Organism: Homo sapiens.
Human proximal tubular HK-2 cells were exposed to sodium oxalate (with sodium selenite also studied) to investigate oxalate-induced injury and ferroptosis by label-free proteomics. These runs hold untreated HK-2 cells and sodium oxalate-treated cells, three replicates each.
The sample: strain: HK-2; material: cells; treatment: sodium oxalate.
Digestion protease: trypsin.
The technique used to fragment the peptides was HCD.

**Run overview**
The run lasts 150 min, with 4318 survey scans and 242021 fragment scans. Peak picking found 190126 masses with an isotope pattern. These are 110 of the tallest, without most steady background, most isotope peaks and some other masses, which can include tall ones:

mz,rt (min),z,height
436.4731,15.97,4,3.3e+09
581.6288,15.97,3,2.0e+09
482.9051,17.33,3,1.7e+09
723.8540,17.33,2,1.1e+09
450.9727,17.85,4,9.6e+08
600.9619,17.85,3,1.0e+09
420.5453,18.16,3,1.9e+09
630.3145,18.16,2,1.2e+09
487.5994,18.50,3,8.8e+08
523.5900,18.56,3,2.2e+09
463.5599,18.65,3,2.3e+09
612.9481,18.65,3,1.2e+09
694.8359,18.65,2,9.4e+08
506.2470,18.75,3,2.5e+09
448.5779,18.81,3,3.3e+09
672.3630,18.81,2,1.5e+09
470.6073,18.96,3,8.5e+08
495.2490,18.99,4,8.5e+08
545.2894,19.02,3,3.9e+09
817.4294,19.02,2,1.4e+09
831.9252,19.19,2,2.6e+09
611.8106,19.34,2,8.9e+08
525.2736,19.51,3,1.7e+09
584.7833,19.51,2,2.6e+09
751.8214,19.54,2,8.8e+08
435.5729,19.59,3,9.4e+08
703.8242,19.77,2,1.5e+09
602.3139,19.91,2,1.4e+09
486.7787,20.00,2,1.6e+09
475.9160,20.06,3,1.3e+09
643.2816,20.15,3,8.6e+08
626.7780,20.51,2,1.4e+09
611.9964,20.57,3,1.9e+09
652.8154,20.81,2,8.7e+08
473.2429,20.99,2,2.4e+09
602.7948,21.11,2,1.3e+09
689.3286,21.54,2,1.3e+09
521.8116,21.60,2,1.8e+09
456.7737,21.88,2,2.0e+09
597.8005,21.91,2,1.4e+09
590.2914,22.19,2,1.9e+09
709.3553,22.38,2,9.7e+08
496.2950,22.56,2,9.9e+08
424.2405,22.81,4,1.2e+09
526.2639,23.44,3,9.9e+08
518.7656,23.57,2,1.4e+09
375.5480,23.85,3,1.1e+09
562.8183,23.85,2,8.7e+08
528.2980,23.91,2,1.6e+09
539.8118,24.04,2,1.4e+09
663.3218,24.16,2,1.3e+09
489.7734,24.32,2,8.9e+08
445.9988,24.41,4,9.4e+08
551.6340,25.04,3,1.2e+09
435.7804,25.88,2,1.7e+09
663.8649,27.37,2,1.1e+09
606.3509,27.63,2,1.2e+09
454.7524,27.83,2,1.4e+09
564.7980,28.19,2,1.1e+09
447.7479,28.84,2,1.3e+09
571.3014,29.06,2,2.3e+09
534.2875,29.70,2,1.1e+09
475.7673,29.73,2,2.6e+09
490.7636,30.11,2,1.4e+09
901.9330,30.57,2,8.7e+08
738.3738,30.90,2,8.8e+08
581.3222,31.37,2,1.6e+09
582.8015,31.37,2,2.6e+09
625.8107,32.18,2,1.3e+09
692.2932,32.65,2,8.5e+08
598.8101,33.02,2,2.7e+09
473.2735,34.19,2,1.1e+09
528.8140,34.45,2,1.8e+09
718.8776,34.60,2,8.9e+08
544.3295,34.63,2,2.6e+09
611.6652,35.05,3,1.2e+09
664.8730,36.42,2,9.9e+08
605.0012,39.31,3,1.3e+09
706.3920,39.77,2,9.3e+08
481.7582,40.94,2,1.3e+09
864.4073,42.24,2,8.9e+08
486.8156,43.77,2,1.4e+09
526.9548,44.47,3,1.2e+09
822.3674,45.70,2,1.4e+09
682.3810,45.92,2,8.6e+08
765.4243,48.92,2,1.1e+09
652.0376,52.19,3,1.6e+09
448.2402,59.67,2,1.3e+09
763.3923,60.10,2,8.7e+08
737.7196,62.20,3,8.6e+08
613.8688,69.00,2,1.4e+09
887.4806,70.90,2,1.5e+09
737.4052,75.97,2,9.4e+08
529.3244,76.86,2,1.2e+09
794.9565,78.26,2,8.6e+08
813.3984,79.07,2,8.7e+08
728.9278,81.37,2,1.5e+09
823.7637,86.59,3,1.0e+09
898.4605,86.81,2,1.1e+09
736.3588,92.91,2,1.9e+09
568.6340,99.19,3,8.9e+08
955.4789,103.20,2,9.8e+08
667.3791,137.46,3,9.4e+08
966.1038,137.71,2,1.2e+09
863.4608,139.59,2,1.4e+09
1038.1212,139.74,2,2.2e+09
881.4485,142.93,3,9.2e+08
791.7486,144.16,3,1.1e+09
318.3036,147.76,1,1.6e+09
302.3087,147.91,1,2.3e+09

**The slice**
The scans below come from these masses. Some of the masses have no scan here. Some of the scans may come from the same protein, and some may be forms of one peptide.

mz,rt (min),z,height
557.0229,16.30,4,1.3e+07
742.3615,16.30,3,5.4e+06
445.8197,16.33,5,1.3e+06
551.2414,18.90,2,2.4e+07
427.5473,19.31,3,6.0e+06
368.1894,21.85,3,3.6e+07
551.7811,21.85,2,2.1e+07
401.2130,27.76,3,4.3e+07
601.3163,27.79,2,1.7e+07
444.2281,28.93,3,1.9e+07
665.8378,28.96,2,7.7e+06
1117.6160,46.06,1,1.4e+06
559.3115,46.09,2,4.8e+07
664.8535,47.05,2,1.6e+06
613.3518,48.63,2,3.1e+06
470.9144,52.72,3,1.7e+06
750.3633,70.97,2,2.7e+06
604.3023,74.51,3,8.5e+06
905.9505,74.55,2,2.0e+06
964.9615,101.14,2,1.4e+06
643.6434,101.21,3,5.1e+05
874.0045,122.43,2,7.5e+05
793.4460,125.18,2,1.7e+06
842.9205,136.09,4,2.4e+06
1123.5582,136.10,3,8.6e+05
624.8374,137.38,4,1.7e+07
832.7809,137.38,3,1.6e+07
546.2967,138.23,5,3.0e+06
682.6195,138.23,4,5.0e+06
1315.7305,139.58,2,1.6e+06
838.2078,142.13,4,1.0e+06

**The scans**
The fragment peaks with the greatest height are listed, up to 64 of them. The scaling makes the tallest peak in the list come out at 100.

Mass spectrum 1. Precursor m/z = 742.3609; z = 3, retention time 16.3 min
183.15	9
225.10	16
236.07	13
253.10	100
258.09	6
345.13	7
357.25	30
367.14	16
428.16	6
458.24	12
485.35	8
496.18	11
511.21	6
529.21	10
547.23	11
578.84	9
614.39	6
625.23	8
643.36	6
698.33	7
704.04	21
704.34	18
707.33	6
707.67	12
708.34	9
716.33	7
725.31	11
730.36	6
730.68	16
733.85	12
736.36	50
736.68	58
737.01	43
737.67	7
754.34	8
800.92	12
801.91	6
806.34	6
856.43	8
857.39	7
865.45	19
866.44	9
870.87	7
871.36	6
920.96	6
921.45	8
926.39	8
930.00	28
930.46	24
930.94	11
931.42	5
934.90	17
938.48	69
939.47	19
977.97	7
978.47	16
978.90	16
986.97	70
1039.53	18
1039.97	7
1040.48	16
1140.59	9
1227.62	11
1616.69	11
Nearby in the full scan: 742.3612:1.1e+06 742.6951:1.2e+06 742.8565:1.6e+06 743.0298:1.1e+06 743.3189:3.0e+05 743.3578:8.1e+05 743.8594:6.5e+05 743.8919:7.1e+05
Identified fragments: 225.10 = a2; 253.10 = b2; 357.25 = y3; 367.14 = b3; 485.35 = y4; 496.18 = b4; 578.84 = y10++; 614.39 = y5; 625.23 = b5; 643.36 = y11++; 736.36 = precursor-H2O+++; 736.68 = precursor-NH3+++; 800.92 = y14++; 806.34 = b14++; 856.43 = y15-H2O++; 865.45 = y15++; 870.87 = b15++; 920.96 = y16-H2O++; 921.45 = y16-NH3++; 926.39 = b16-NH3++; 934.90 = b16++; 977.97 = y17-H2O++; 978.47 = y17-NH3++; 986.97 = y17++; 1039.97 = b18++
Top hit: DHNEEEGEETGLRDEKPIK
Match probability: 0.99
Protein: Leucine-rich repeat flightless-interacting protein 1 (LRRFIP1, Q32MZ4)

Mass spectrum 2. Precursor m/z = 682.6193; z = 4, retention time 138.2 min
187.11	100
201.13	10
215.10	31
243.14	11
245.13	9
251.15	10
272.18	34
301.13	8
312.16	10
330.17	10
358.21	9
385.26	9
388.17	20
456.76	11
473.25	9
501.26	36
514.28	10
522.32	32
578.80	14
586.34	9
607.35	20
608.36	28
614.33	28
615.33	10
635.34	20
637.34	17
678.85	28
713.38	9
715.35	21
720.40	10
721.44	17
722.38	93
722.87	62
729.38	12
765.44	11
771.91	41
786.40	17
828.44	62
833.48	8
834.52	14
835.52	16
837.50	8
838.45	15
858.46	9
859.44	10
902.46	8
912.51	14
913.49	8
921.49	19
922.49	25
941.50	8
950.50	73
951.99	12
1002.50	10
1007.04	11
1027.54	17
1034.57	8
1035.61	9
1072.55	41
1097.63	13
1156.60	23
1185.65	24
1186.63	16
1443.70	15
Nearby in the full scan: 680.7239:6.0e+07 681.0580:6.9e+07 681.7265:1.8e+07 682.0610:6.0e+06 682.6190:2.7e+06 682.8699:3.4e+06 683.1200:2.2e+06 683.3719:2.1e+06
Identified fragments: 187.11 = a2; 201.13 = int(LS); 215.10 = b2; 243.14 = int(IE); 245.13 = int(PF); 251.15 = int(HI); 272.18 = y2; 301.13 = int(YH); 312.16 = int(SIE-H2O); 330.17 = int(SIE); 358.21 = int(IPF); 385.26 = y3; 388.17 = int(SYH); 456.76 = y7++; 514.28 = y8++; 522.32 = y4; 578.80 = y9++; 635.34 = y10++; 637.34 = y5; 678.85 = y11++; 713.38 = y12-H2O++; 715.35 = b6; 722.38 = y12++; 765.44 = y6; 771.91 = y13++; 828.44 = b7; 838.45 = y21+++; 912.51 = y7; 941.50 = y16-H2O++; 950.50 = y16++; 1007.04 = y17++; 1027.54 = y8; 1072.55 = b9; 1156.60 = y9; 1185.65 = b10; 1443.70 = y12
Top hit: DVLSYHIPFLVSSIEDFKDHIPR
Match probability: 0.99
Protein: Nck-associated protein 1 (NCKAP1, Q9Y2A7)

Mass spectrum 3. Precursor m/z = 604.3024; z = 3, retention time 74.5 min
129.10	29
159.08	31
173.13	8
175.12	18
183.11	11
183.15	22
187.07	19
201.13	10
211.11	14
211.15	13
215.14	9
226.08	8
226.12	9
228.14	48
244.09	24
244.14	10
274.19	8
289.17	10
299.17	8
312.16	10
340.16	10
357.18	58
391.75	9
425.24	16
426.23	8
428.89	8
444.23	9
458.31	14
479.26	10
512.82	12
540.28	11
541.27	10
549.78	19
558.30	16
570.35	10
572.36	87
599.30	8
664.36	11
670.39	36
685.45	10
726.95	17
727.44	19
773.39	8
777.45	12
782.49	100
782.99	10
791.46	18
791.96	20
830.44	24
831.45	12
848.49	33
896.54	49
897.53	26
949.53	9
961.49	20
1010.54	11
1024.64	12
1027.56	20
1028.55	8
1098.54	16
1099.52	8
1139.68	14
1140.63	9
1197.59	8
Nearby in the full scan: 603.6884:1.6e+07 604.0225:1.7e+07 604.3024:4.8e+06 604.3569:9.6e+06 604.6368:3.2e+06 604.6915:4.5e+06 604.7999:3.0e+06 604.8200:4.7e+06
Identified fragments: 159.08 = a2; 175.12 = y1; 187.07 = b2; 289.17 = y3; 541.27 = y10-NH3++; 549.78 = y10++; 599.30 = y11++; 830.44 = y8; 961.49 = y9; 1098.54 = y10
Top hit: DAENAIVHMGGQWLGGR
Match probability: 0.95
Protein: Nucleolysin TIAR (TIAL1, Q01085)

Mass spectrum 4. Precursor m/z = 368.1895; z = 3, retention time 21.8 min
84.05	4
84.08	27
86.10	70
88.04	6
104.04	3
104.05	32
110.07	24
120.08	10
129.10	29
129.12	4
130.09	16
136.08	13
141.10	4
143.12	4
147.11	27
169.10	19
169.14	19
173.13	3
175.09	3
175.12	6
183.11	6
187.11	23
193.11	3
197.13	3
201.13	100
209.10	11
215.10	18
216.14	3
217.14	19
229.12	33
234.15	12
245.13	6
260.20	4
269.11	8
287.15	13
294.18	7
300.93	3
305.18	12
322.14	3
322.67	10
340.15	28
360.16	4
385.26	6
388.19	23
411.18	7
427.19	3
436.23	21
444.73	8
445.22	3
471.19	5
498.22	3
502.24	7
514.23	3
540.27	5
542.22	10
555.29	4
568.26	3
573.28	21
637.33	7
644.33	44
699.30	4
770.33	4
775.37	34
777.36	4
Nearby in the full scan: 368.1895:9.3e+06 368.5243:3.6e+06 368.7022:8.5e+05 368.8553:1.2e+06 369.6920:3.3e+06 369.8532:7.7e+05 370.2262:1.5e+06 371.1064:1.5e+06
Identified fragments: 84.08 = Imm-K-NH3; 86.10 = Imm-L/I; 88.04 = Imm-D; 104.05 = Imm-M; 110.07 = Imm-H; 129.10 = y1-H2O; 130.09 = y1-NH3; 147.11 = y1; 187.11 = a2; 201.13 = int(DL-CO); 209.10 = int(AH); 215.10 = b2; 216.14 = y2-H2O; 217.14 = int(LM-CO); 229.12 = int(DL); 234.15 = y2; 245.13 = int(LM); 269.11 = int(HM); 287.15 = y5++; 305.18 = y3; 322.67 = y6++; 340.15 = int(MAH); 388.19 = y7++; 411.18 = int(AHMA); 436.23 = y4; 444.73 = y8++; 471.19 = int(MAHM); 502.24 = y9++; 573.28 = y5; 644.33 = y6; 775.37 = y7
Top hit: VDLMAHMASK
Match probability: 0.99
Protein: Glyceraldehyde-3-phosphate dehydrogenase (GAPDH, P04406)

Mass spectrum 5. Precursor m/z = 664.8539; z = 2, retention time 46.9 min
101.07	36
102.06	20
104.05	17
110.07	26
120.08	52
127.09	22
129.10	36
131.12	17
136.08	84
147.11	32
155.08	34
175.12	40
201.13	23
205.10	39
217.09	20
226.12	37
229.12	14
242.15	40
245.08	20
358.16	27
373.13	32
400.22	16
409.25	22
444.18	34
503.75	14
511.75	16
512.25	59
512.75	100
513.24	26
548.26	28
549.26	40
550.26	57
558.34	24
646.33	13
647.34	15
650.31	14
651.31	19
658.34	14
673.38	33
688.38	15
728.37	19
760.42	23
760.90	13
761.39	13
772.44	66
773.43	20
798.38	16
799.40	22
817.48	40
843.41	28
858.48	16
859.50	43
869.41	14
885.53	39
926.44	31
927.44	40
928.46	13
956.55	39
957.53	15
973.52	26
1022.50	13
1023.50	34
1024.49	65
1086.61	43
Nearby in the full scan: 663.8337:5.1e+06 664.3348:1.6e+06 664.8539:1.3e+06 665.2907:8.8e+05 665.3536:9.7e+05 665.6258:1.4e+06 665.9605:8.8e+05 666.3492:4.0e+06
Identified fragments: 101.07 = Imm-Q; 102.06 = Imm-E; 175.12 = y1; 217.09 = a2; 245.08 = b2; 373.13 = b3; 444.18 = b4; 558.34 = y5; 673.38 = y6; 772.44 = y7; 885.53 = y8; 956.55 = y9; 1022.50 = b10-H2O; 1023.50 = b10-NH3
Top hit: DEQAIVDVVANR
Match probability: 0.99
Protein: Annexin A7 (ANXA7, P20073)

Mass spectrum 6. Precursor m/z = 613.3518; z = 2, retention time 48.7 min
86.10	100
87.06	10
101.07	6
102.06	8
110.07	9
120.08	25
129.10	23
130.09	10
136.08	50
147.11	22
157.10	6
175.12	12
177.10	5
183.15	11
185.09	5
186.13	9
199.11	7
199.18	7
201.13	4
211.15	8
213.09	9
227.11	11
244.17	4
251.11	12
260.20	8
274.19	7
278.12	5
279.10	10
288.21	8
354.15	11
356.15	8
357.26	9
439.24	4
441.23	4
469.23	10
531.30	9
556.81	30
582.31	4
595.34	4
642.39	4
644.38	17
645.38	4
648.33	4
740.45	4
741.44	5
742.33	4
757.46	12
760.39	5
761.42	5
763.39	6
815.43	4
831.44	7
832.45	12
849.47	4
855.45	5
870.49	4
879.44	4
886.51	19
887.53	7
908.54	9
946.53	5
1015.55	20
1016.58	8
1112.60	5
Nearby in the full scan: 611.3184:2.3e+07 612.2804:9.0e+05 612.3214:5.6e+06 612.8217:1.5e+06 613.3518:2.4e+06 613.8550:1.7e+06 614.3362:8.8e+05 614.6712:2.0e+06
Identified fragments: 86.10 = Imm-L/I; 101.07 = Imm-Q; 102.06 = Imm-E; 175.12 = y1; 183.15 = a2; 211.15 = b2; 274.19 = y2; 356.15 = int(PEE); 469.23 = b4; 531.30 = y4; 556.81 = y9++; 582.31 = b5; 644.38 = y5; 757.46 = y6; 886.51 = y7; 1015.55 = y8; 1112.60 = y9
Top hit: LPEEIIQEVR
Match probability: 0.99
Protein: MRG/MORF4L-binding protein (MRGBP, Q9NV56)

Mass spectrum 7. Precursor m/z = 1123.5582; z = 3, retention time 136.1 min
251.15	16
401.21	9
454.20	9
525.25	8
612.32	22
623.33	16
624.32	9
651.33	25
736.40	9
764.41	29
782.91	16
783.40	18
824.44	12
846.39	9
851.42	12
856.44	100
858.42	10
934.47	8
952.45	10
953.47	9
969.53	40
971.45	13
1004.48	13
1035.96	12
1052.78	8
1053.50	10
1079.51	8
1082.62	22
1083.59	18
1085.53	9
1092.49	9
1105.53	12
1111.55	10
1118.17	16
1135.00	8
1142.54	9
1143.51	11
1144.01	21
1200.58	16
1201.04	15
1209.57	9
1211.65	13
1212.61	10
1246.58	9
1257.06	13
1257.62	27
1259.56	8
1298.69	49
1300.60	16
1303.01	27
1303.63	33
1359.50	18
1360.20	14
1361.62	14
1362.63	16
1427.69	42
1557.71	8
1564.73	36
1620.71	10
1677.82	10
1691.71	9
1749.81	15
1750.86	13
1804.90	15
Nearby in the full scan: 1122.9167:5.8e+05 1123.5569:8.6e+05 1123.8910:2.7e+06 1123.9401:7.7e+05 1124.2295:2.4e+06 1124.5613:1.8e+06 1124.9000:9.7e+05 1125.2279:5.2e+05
Identified fragments: 251.15 = int(HL); 401.21 = y3; 612.32 = y5; 651.33 = b5; 764.41 = b6; 782.91 = y13++; 783.40 = y13++ isotope; 846.39 = b14++; 856.44 = y7; 934.47 = b8-H2O; 969.53 = y8; 971.45 = b16++; 1035.96 = b17++; 1053.50 = y18-NH3++; 1079.51 = b18++; 1082.62 = y9; 1135.00 = b19-H2O++; 1144.01 = b19++; 1200.58 = b20++; 1211.65 = y10; 1246.58 = b10; 1298.69 = y11; 1361.62 = b11; 1362.63 = b11 isotope; 1427.69 = y12; 1620.71 = b13
Top hit: VIWDHLSTMYDMQALHESEILPFPNPER
Match probability: 0.99
Protein: MRG/MORF4L-binding protein (MRGBP, Q9NV56)

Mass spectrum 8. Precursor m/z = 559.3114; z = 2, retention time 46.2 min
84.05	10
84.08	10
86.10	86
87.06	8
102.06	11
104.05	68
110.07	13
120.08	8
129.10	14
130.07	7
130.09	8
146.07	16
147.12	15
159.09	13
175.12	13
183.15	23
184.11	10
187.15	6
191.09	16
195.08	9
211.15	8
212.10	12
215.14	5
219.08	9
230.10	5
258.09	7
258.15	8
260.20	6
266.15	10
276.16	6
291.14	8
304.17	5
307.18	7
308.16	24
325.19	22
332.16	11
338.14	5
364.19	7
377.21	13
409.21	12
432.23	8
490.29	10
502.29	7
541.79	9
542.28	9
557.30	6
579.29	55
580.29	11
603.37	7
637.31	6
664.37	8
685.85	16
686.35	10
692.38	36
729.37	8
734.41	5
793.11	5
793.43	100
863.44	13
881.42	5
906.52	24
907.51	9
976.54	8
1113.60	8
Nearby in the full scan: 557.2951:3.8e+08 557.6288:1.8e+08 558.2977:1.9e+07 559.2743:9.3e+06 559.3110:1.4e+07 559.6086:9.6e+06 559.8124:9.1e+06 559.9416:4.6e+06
Identified fragments: 84.05 = Imm-E-H2O; 86.10 = Imm-L/I; 87.06 = a1; 102.06 = Imm-E; 120.08 = Imm-F; 175.12 = y1; 183.15 = int(PI-CO); 184.11 = a2; 187.15 = int(IT-CO); 195.08 = b2-NH3; 211.15 = int(PI); 212.10 = b2; 215.14 = int(IT); 304.17 = y2; 307.18 = b3-H2O; 308.16 = b3-NH3; 325.19 = b3; 409.21 = b4-NH3; 432.23 = y3; 502.29 = y8++; 579.29 = y4; 692.38 = y5; 793.43 = y6; 906.52 = y7
Top hit: NPITIFQER
Match probability: 0.99
Protein: Glyceraldehyde-3-phosphate dehydrogenase (GAPDH, P04406)

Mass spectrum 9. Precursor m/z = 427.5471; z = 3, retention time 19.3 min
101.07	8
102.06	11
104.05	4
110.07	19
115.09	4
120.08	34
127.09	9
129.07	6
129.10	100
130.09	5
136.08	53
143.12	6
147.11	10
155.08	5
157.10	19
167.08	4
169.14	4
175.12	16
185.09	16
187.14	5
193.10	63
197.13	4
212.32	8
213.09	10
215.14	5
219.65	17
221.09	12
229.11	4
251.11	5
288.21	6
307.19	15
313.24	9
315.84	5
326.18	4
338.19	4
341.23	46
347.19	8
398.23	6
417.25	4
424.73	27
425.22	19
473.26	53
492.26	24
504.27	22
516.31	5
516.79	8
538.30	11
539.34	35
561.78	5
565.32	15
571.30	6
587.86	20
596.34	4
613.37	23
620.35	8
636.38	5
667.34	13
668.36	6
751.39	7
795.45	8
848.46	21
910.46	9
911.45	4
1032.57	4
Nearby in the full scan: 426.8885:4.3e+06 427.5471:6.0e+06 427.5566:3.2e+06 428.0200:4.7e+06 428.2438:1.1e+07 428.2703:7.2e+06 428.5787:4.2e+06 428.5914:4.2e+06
Identified fragments: 104.05 = Imm-M; 136.08 = Imm-Y; 175.12 = y1; 193.10 = a2; 221.09 = b2; 315.84 = y8+++; 424.73 = y7++; 473.26 = y8++; 492.26 = y4; 620.35 = y5; 751.39 = y6; 848.46 = y7
Top hit: GYDPPMKPYGR
Match probability: 0.99
Protein: Heme-binding protein 1 (HEBP1, Q9NRV9)

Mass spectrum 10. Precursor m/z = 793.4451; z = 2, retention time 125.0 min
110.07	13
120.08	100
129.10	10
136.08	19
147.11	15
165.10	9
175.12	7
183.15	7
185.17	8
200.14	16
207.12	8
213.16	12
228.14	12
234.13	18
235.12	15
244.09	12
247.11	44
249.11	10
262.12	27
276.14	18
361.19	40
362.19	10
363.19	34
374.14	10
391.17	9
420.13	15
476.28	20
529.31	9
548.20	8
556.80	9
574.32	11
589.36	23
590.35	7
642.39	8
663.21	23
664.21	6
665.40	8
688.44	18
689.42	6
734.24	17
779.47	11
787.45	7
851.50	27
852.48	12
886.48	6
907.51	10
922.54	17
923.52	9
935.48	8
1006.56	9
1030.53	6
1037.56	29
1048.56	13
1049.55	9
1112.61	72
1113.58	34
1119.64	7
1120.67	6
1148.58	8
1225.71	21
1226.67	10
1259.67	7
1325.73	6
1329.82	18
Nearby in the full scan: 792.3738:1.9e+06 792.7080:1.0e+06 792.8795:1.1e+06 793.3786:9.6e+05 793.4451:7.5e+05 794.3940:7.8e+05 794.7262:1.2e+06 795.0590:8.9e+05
Compared with scan 6, this peptide measures about 360.19 Da heavier. The peaks in common include that scan's y1, y9 and y9++.
Identified fragments: 120.08 = Imm-F; 175.12 = y1; 234.13 = a2; 262.12 = b2; 361.19 = b3; 556.80 = y9++; 1037.56 = b9-H2O; 1112.61 = y9; 1225.71 = y10
Top hit: NFVLPEEIIQEVR
Match probability: 0.90
Protein: MRG/MORF4L-binding protein (MRGBP, Q9NV56)

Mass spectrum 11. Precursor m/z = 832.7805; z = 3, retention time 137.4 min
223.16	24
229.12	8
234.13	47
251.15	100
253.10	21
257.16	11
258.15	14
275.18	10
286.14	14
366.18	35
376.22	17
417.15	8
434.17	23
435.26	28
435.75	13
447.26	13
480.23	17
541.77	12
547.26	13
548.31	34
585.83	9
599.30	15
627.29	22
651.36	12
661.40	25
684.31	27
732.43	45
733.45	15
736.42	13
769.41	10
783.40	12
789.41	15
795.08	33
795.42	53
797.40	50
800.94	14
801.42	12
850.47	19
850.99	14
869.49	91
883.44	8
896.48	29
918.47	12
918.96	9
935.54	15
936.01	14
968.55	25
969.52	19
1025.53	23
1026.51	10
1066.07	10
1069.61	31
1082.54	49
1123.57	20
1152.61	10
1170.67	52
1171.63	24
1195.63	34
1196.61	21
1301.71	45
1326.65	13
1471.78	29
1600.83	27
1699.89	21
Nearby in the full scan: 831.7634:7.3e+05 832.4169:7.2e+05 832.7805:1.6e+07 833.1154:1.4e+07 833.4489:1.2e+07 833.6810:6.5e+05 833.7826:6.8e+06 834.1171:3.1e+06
Identified fragments: 223.16 = a2; 229.12 = int(VE); 251.15 = b2; 253.10 = int(HD); 257.16 = y2-H2O; 258.15 = y2-NH3; 275.18 = y2; 286.14 = int(VEG); 366.18 = b3; 376.22 = y3; 434.17 = int(DNFG); 435.26 = y8++; 447.26 = y4; 480.23 = b4; 541.77 = b10++; 548.31 = y5; 585.83 = y11++; 599.30 = a5; 627.29 = b5; 651.36 = y12++; 661.40 = y6; 684.31 = b6; 732.43 = y7; 736.42 = y14++; 769.41 = a7; 795.08 = y22+++; 795.42 = y22+++ isotope; 797.40 = b7; 800.94 = y15++; 850.47 = y16++; 869.49 = y8; 896.48 = b8; 918.47 = b17++; 968.55 = y9; 1025.53 = b19++; 1066.07 = y20++; 1069.61 = y10; 1082.54 = b10; 1123.57 = y21++; 1170.67 = y11; 1195.63 = b11; 1301.71 = y12; 1326.65 = b12; 1471.78 = y14; 1600.83 = y15; 1699.89 = y16
Top hit: IHDNFGIVEGLMTTVHAITATQK
Match probability: 0.99
Protein: Glyceraldehyde-3-phosphate dehydrogenase (GAPDH, P04406)

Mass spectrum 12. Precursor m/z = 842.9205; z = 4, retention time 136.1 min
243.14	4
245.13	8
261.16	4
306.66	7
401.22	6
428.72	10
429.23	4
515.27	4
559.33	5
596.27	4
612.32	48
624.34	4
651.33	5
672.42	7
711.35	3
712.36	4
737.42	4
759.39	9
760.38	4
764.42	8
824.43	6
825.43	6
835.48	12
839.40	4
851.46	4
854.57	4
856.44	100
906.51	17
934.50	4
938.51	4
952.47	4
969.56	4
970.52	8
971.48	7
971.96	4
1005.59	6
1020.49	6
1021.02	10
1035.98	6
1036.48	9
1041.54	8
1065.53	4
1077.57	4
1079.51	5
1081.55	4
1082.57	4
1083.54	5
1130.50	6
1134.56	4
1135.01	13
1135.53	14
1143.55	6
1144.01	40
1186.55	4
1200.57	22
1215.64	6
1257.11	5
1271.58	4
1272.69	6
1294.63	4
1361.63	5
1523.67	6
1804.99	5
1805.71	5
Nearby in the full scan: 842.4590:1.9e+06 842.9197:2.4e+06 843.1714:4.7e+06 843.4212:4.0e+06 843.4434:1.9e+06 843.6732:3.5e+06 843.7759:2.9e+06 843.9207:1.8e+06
Same neutral mass as scan 7, in a different charge state and at about the same time. The peaks in common include that scan's b11, b17++, b18++, b19++, b20++, y3, y5 and y7.
Identified fragments: 243.14 = int(EI); 245.13 = int(PF); 306.66 = y5++; 401.22 = y3; 428.72 = y7++; 515.27 = y4; 612.32 = y5; 651.33 = b5; 759.39 = y6; 764.42 = b6; 839.40 = y7-NH3; 851.46 = b7; 856.44 = y7; 934.50 = b8-H2O; 952.47 = b8; 1035.98 = b17++; 1036.48 = b17++ isotope; 1065.53 = b9-H2O; 1079.51 = b18++; 1083.54 = b9; 1134.56 = y19-H2O++; 1135.01 = b19-H2O++; 1135.53 = b19-NH3++; 1143.55 = y19++; 1144.01 = b19++; 1200.57 = b20++; 1257.11 = b21++; 1361.63 = b11
Top hit: VIWDHLSTMYDMQALHESEILPFPNPER
Match probability: 0.99
Protein: MRG/MORF4L-binding protein (MRGBP, Q9NV56)

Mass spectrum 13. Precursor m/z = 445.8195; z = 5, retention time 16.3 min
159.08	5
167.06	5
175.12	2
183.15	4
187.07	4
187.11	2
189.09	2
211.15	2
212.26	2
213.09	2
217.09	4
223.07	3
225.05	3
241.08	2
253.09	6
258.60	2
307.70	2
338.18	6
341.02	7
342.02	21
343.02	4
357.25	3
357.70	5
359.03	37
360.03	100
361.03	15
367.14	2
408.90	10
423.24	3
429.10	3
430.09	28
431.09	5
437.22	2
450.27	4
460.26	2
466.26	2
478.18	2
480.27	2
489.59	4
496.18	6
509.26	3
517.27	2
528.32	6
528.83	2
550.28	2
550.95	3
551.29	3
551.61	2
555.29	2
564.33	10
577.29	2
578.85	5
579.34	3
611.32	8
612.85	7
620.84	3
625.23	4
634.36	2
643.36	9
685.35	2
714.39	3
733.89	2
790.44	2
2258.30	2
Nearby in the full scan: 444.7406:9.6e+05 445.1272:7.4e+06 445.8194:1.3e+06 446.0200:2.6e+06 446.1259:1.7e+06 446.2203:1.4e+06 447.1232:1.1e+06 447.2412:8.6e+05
The same neutral mass as scan 1, at another charge and at about the same time. Recurring here: scan 1's b2, b4, b5, y3, y10++ and y11++.
Identified fragments: 253.09 = b2; 307.70 = y5++; 357.25 = y3; 478.18 = b4-H2O; 496.18 = b4; 528.32 = y9++; 577.29 = y15+++; 578.85 = y10++; 625.23 = b5; 634.36 = y11-H2O++; 643.36 = y11++
Top hit: DHNEEEGEETGLRDEKPIK
Match probability: 0.90
Protein: Leucine-rich repeat flightless-interacting protein 1 (LRRFIP1, Q32MZ4)

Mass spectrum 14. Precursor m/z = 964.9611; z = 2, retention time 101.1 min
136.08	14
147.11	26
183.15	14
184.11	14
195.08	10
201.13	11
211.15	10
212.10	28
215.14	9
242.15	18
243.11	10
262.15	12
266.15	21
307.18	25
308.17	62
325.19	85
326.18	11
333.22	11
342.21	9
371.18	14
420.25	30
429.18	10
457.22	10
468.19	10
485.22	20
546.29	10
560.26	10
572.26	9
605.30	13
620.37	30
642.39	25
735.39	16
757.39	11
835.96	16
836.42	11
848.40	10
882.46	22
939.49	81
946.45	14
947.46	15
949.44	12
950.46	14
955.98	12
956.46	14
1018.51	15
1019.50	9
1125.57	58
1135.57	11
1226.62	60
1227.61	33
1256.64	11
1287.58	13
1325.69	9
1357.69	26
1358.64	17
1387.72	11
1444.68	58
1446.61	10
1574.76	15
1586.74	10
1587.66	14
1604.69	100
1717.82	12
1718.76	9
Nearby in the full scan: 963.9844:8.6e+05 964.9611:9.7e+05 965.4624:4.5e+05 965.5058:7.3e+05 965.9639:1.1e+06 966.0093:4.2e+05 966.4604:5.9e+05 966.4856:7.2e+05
Identified fragments: 147.11 = y1; 183.15 = int(PI-CO); 184.11 = a2; 195.08 = b2-NH3; 201.13 = int(SI); 211.15 = int(PI); 212.10 = b2; 307.18 = b3-H2O; 308.17 = b3-NH3; 325.19 = b3; 333.22 = y3; 371.18 = int(PIC[Carbamidomethyl]); 420.25 = y4; 468.19 = b4-NH3; 485.22 = b4; 572.26 = b5; 605.30 = y11-NH3++; 620.37 = y6; 735.39 = y7; 882.46 = y8; 939.49 = y9; 956.46 = precursor-NH3++; 1125.57 = y10; 1226.62 = y11; 1444.68 = y13; 1586.74 = y14-H2O; 1587.66 = y14-NH3; 1604.69 = y14; 1717.82 = y15
Top hit: NPIC[Carbamidomethyl]SMTWGFDSISSVK
Match probability: 0.99
Protein: DDB1- and CUL4-associated factor 13 (DCAF13, Q9NV06)

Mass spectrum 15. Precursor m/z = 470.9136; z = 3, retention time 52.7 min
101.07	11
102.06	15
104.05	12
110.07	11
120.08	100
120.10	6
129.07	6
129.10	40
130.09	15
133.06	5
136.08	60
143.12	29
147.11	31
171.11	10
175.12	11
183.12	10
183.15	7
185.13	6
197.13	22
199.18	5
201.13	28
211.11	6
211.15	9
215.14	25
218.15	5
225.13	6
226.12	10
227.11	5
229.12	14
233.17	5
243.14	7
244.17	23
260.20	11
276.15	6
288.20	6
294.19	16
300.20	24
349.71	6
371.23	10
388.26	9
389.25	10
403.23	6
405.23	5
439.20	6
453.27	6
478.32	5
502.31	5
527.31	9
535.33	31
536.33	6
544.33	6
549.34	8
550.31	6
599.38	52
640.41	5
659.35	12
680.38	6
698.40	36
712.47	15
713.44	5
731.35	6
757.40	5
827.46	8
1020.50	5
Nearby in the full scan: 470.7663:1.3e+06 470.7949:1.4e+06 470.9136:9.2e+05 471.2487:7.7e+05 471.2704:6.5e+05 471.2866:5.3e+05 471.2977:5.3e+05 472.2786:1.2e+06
Identified fragments: 101.07 = Imm-Q; 104.05 = Imm-M; 120.08 = Imm-F; 129.10 = y1-H2O; 130.09 = y1-NH3; 147.11 = y1; 294.19 = y2; 549.34 = y5; 680.38 = y6; 731.35 = b6; 1020.50 = y9
Top hit: FDKPDQMAALFK
Match probability: 0.70
Not ruled out: other (0.30)
Protein: Nck-associated protein 1 (NCKAP1, Q9Y2A7), if the peptide is right

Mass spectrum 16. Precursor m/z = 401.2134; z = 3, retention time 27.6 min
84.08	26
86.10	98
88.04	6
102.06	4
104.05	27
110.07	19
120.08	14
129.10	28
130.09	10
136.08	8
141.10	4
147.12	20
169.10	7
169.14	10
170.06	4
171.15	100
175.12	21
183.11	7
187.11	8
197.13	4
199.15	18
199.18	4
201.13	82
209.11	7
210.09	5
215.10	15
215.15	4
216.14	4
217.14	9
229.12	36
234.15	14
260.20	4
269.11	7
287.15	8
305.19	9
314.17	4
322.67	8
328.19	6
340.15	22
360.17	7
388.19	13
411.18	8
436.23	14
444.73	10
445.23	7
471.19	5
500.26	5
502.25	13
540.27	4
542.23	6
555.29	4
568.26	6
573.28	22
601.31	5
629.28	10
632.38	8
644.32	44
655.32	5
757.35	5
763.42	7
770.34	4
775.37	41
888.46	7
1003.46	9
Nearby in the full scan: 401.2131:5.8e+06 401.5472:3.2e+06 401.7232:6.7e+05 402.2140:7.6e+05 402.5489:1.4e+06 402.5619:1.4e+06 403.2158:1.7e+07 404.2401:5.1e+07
Compared with scan 4, the neutral mass is about 99.07 Da heavier. Recurring here: that scan's y5, y5++, y6, y6++, y7, y7++, y8++ and y9++. Shifted by that mass: that scan's b2 to 314.17 (b3 here).
Identified fragments: 84.08 = Imm-K-NH3; 86.10 = Imm-L/I; 88.04 = Imm-D; 104.05 = Imm-M; 110.07 = Imm-H; 129.10 = y1-H2O; 130.09 = y1-NH3; 147.12 = y1; 171.15 = a2; 187.11 = int(VD-CO); 199.15 = b2; 201.13 = int(DL-CO); 209.11 = int(AH); 215.10 = int(VD); 216.14 = y2-H2O; 229.12 = int(DL); 234.15 = y2; 269.11 = int(HM); 287.15 = y5++; 305.19 = y3; 314.17 = b3; 322.67 = y6++; 328.19 = int(VDL); 340.15 = int(MAH); 360.17 = int(DLM); 388.19 = y7++; 436.23 = y4; 444.73 = y8++; 471.19 = int(MAHM); 502.25 = y9++; 573.28 = y5; 644.32 = y6; 757.35 = y7-H2O; 775.37 = y7; 888.46 = y8; 1003.46 = y9
Top hit: VVDLMAHMASK
Match probability: 0.99
Protein: Glyceraldehyde-3-phosphate dehydrogenase (GAPDH, P04406)

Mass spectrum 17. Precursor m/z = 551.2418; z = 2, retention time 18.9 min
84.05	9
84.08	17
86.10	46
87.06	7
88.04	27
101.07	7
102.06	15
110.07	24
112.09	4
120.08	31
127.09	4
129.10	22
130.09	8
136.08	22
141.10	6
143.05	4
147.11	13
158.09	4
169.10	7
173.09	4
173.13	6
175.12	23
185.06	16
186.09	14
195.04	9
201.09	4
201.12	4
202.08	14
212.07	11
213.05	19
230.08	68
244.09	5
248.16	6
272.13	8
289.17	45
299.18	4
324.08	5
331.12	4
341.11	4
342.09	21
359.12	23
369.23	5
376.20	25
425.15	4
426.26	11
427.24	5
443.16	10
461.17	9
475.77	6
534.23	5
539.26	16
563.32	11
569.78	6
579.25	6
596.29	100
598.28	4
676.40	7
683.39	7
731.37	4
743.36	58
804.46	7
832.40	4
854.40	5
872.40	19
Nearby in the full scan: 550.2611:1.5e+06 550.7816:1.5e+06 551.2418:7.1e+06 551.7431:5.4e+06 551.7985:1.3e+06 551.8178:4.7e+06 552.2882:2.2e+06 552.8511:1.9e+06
Identified fragments: 84.05 = Imm-E-H2O; 87.06 = Imm-N; 88.04 = a1; 102.06 = Imm-E; 112.09 = Imm-R-NH3; 120.08 = Imm-F; 136.08 = Imm-Y; 158.09 = y1-NH3; 175.12 = y1; 202.08 = a2; 212.07 = b2-H2O; 213.05 = b2-NH3; 230.08 = b2; 289.17 = y2; 342.09 = b3-NH3; 376.20 = y3; 539.26 = y4; 579.25 = y5-NH3; 596.29 = y5; 743.36 = y6; 872.40 = y7
Top hit: DNEFGYSNR
Match probability: 0.99
Protein: Glyceraldehyde-3-phosphate dehydrogenase (GAPDH, P04406)

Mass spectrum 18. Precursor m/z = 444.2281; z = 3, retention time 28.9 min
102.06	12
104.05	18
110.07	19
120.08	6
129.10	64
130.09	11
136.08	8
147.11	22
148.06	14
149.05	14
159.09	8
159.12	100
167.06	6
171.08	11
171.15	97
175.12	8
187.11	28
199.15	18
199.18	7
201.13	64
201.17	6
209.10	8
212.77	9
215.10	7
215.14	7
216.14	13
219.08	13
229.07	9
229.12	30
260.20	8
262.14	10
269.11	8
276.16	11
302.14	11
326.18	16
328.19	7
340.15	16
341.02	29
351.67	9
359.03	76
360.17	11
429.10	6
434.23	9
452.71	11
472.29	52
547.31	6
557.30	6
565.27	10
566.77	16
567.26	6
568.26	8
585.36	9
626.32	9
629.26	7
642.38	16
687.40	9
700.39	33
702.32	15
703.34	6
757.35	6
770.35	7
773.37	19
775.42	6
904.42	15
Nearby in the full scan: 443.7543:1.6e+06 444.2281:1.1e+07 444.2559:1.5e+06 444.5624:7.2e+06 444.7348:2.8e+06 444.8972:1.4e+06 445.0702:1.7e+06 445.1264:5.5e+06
Relative to scan 16, the neutral mass is about 129.04 Da heavier. The peaks in common include scan 16's b2. Shifted by that mass, divided by the ion's charge: that scan's y1 to 276.16 (y2 here), y3 to 434.23 (y4 here), y4 to 565.27 (y5 here), y5 to 702.32 (y6 here), y5++ to 351.67 (y6++ here).
Identified fragments: 102.06 = Imm-E; 104.05 = Imm-M; 110.07 = Imm-H; 148.06 = y1; 171.15 = a2; 199.15 = b2; 209.10 = y4-NH3++; 276.16 = y2; 340.15 = int(MAH); 351.67 = y6++; 434.23 = y4; 452.71 = y8++; 565.27 = y5; 566.77 = y10++; 702.32 = y6; 773.37 = y7; 904.42 = y8
Top hit: VVDLMAHMASKE
Match probability: 0.99
Protein: Glyceraldehyde-3-phosphate dehydrogenase (GAPDH, P04406)

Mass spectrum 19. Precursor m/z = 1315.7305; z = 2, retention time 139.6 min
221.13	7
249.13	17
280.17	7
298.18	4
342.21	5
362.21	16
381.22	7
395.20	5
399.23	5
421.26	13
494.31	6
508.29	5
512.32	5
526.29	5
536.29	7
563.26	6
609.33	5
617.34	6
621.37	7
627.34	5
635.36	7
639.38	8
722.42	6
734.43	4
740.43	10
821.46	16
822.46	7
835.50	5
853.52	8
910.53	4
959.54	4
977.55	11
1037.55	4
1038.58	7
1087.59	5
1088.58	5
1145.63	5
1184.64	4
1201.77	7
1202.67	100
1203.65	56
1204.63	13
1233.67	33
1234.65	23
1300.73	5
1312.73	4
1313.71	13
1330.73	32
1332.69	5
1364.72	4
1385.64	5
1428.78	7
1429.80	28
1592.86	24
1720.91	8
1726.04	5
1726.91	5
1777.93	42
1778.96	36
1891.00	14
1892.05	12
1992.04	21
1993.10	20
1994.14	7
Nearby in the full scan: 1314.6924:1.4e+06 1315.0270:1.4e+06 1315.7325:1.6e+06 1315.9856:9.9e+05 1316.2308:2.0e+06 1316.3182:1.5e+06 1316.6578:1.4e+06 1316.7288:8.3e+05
Identified fragments: 280.17 = int(PSI-H2O); 298.18 = int(PSI); 342.21 = b3; 399.23 = int(PSIT); 421.26 = y3; 508.29 = b5-H2O; 512.32 = int(PSITL); 526.29 = b5; 536.29 = y4; 617.34 = y5-H2O; 621.37 = b6-H2O; 635.36 = y5; 639.38 = b6; 722.42 = b7-H2O; 734.43 = y6; 740.43 = b7; 821.46 = y7; 835.50 = b8-H2O; 853.52 = b8; 910.53 = b9; 959.54 = y9-H2O; 977.55 = y9; 1038.58 = b10; 1087.59 = y10-H2O; 1088.58 = y10-NH3; 1184.64 = b11-NH3; 1202.67 = y11; 1300.73 = b12; 1312.73 = y12-H2O; 1313.71 = y12-NH3; 1330.73 = y12; 1428.78 = b13; 1429.80 = y13; 1592.86 = y14; 1720.91 = y15; 1777.93 = y16; 1891.00 = y17; 1992.04 = y18
Top hit: LLDPSITLGQYVQPQGVSVVDFVR
Match probability: 0.99
Protein: Elongation factor Ts, mitochondrial (TSFM, P43897)

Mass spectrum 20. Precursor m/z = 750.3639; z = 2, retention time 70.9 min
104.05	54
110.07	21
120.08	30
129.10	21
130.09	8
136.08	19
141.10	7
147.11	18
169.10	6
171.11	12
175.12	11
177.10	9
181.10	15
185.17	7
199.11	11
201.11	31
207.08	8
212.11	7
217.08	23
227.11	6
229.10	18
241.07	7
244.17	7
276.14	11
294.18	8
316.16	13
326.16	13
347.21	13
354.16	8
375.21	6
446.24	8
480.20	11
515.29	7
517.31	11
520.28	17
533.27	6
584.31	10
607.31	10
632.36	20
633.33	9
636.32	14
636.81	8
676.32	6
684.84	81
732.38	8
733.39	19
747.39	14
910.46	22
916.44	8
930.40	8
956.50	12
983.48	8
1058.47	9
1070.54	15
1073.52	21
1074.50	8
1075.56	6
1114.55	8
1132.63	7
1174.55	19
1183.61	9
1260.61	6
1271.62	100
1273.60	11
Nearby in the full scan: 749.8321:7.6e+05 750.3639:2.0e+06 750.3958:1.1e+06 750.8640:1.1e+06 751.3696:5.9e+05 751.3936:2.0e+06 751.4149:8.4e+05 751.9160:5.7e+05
Identified fragments: 104.05 = Imm-M; 136.08 = Imm-Y; 171.11 = int(PT-CO); 175.12 = y1; 181.10 = int(PT-H2O); 199.11 = int(PT); 201.11 = a2; 229.10 = b2; 326.16 = b3; 632.36 = y5; 636.32 = y10++; 676.32 = y11-NH3++; 684.84 = y11++; 747.39 = y6; 910.46 = y7; 1073.52 = y8; 1174.55 = y9; 1271.62 = y10
Top hit: MPPTYYDAWSLR
Match probability: 0.99
Protein: Annexin A7 (ANXA7, P20073)

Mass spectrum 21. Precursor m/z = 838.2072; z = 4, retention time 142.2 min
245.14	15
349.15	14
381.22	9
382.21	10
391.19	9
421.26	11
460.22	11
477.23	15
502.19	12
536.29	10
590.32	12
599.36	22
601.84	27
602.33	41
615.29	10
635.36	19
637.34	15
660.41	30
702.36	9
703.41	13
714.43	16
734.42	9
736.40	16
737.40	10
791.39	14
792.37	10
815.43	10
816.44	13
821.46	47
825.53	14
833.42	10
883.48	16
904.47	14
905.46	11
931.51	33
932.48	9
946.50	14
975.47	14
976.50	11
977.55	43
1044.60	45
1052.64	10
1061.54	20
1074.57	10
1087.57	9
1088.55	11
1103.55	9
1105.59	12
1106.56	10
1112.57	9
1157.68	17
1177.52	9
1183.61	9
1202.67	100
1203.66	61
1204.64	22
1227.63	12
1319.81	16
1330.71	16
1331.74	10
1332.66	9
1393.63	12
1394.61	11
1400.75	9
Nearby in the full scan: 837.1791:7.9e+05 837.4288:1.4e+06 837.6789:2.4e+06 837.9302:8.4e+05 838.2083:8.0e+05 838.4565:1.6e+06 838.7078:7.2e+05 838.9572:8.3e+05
Against scan 19, this peptide measures about 719.35 Da heavier. Shared peaks include that scan's y3, y4, y5, y6, y7, y9, y11 and y12. Moved by the same mass: that scan's b3 to 1061.54 (b9 here).
Identified fragments: 245.14 = b2; 349.15 = int(GQY); 382.21 = int(PQGV); 421.26 = y3; 460.22 = b4; 536.29 = y4; 601.84 = y11++; 635.36 = y5; 734.42 = y6; 821.46 = y7; 833.42 = b7; 946.50 = b8; 977.55 = y9; 1061.54 = b9; 1087.57 = y10-H2O; 1088.55 = y10-NH3; 1105.59 = y10; 1202.67 = y11; 1227.63 = b11-H2O; 1330.71 = y12
Top hit: MLSQPYLLDPSITLGQYVQPQGVSVVDFVR
Match probability: 0.90
Protein: Elongation factor Ts, mitochondrial (TSFM, P43897)

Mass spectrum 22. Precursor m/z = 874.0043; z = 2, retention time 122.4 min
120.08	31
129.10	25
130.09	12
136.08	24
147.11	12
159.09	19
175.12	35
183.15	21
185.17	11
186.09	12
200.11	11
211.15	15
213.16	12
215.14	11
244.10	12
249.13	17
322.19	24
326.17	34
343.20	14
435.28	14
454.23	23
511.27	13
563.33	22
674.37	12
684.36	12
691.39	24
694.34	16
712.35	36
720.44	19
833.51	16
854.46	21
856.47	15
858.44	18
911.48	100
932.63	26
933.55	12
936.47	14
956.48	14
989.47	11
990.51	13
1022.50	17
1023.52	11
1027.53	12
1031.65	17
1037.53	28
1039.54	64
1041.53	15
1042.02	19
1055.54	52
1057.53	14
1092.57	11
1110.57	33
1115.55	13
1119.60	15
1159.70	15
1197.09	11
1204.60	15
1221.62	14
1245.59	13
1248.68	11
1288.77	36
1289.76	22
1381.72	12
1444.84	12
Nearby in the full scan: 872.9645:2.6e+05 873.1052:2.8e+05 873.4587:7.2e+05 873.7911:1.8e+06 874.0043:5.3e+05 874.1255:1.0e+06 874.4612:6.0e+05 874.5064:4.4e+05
Identified fragments: 136.08 = Imm-Y; 175.12 = y1; 720.44 = y6; 833.51 = y7; 1027.53 = b10; 1031.65 = y9; 1159.70 = y10; 1288.77 = y11; 1444.84 = y13
Top hit: SSQGVEQVVLGLYIVR
Match probability: 0.80
Not ruled out: other (0.20)
Protein: U6 snRNA-associated Sm-like protein LSm8 (LSM8, O95777), if the peptide is right

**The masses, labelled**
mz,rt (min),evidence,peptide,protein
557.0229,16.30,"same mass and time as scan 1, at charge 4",DHNEEEGEETGLRDEKPIK,LRRFIP1
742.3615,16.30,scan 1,DHNEEEGEETGLRDEKPIK,LRRFIP1
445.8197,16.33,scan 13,DHNEEEGEETGLRDEKPIK,LRRFIP1
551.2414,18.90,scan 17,DNEFGYSNR,GAPDH
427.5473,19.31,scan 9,GYDPPMKPYGR,HEBP1
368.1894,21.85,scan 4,VDLMAHMASK,GAPDH
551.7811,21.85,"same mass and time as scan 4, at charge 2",VDLMAHMASK,GAPDH
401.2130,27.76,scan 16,VVDLMAHMASK,GAPDH
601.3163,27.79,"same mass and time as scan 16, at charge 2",VVDLMAHMASK,GAPDH
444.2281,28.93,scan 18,VVDLMAHMASKE,GAPDH
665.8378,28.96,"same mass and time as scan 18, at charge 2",VVDLMAHMASKE,GAPDH
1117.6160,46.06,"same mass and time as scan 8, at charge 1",NPITIFQER,GAPDH
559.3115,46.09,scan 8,NPITIFQER,GAPDH
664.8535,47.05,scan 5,DEQAIVDVVANR,ANXA7
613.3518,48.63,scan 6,LPEEIIQEVR,MRGBP
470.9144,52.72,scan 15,FDKPDQMAALFK (uncertain),"NCKAP1, if the peptide is right"
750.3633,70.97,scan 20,MPPTYYDAWSLR,ANXA7
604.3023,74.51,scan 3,DAENAIVHMGGQWLGGR,TIAL1
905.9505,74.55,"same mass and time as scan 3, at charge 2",DAENAIVHMGGQWLGGR,TIAL1
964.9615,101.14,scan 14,NPIC[Carbamidomethyl]SMTWGFDSISSVK,DCAF13
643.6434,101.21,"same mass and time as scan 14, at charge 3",NPIC[Carbamidomethyl]SMTWGFDSISSVK,DCAF13
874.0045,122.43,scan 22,SSQGVEQVVLGLYIVR (uncertain),"LSM8, if the peptide is right"
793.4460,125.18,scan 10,NFVLPEEIIQEVR,MRGBP
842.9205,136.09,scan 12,VIWDHLSTMYDMQALHESEILPFPNPER,MRGBP
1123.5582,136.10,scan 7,VIWDHLSTMYDMQALHESEILPFPNPER,MRGBP
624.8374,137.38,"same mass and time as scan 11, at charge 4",IHDNFGIVEGLMTTVHAITATQK,GAPDH
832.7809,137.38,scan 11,IHDNFGIVEGLMTTVHAITATQK,GAPDH
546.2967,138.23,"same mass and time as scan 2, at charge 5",DVLSYHIPFLVSSIEDFKDHIPR,NCKAP1
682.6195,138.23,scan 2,DVLSYHIPFLVSSIEDFKDHIPR,NCKAP1
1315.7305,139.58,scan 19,LLDPSITLGQYVQPQGVSVVDFVR,TSFM
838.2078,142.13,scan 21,MLSQPYLLDPSITLGQYVQPQGVSVVDFVR,TSFM

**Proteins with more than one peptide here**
- Scans 4, 8, 11, 16, 17 and 18: 6 peptides of Glyceraldehyde-3-phosphate dehydrogenase (GAPDH, P04406). These scans cover residues 72-80, 164-186 and 315-335 of its 335 residues.
- Scans 5 and 20: 2 peptides of Annexin A7 (ANXA7, P20073). These scans cover residues 204-215 and 256-267 of its 488 residues.
- Scans 6, 7, 10 and 12: 3 peptides of MRG/MORF4L-binding protein (MRGBP, Q9NV56). These scans cover residues 76-116 of its 204 residues.
- Scans 19 and 21: 2 peptides of Elongation factor Ts, mitochondrial (TSFM, P43897). These scans cover residues 283-312 of its 325 residues.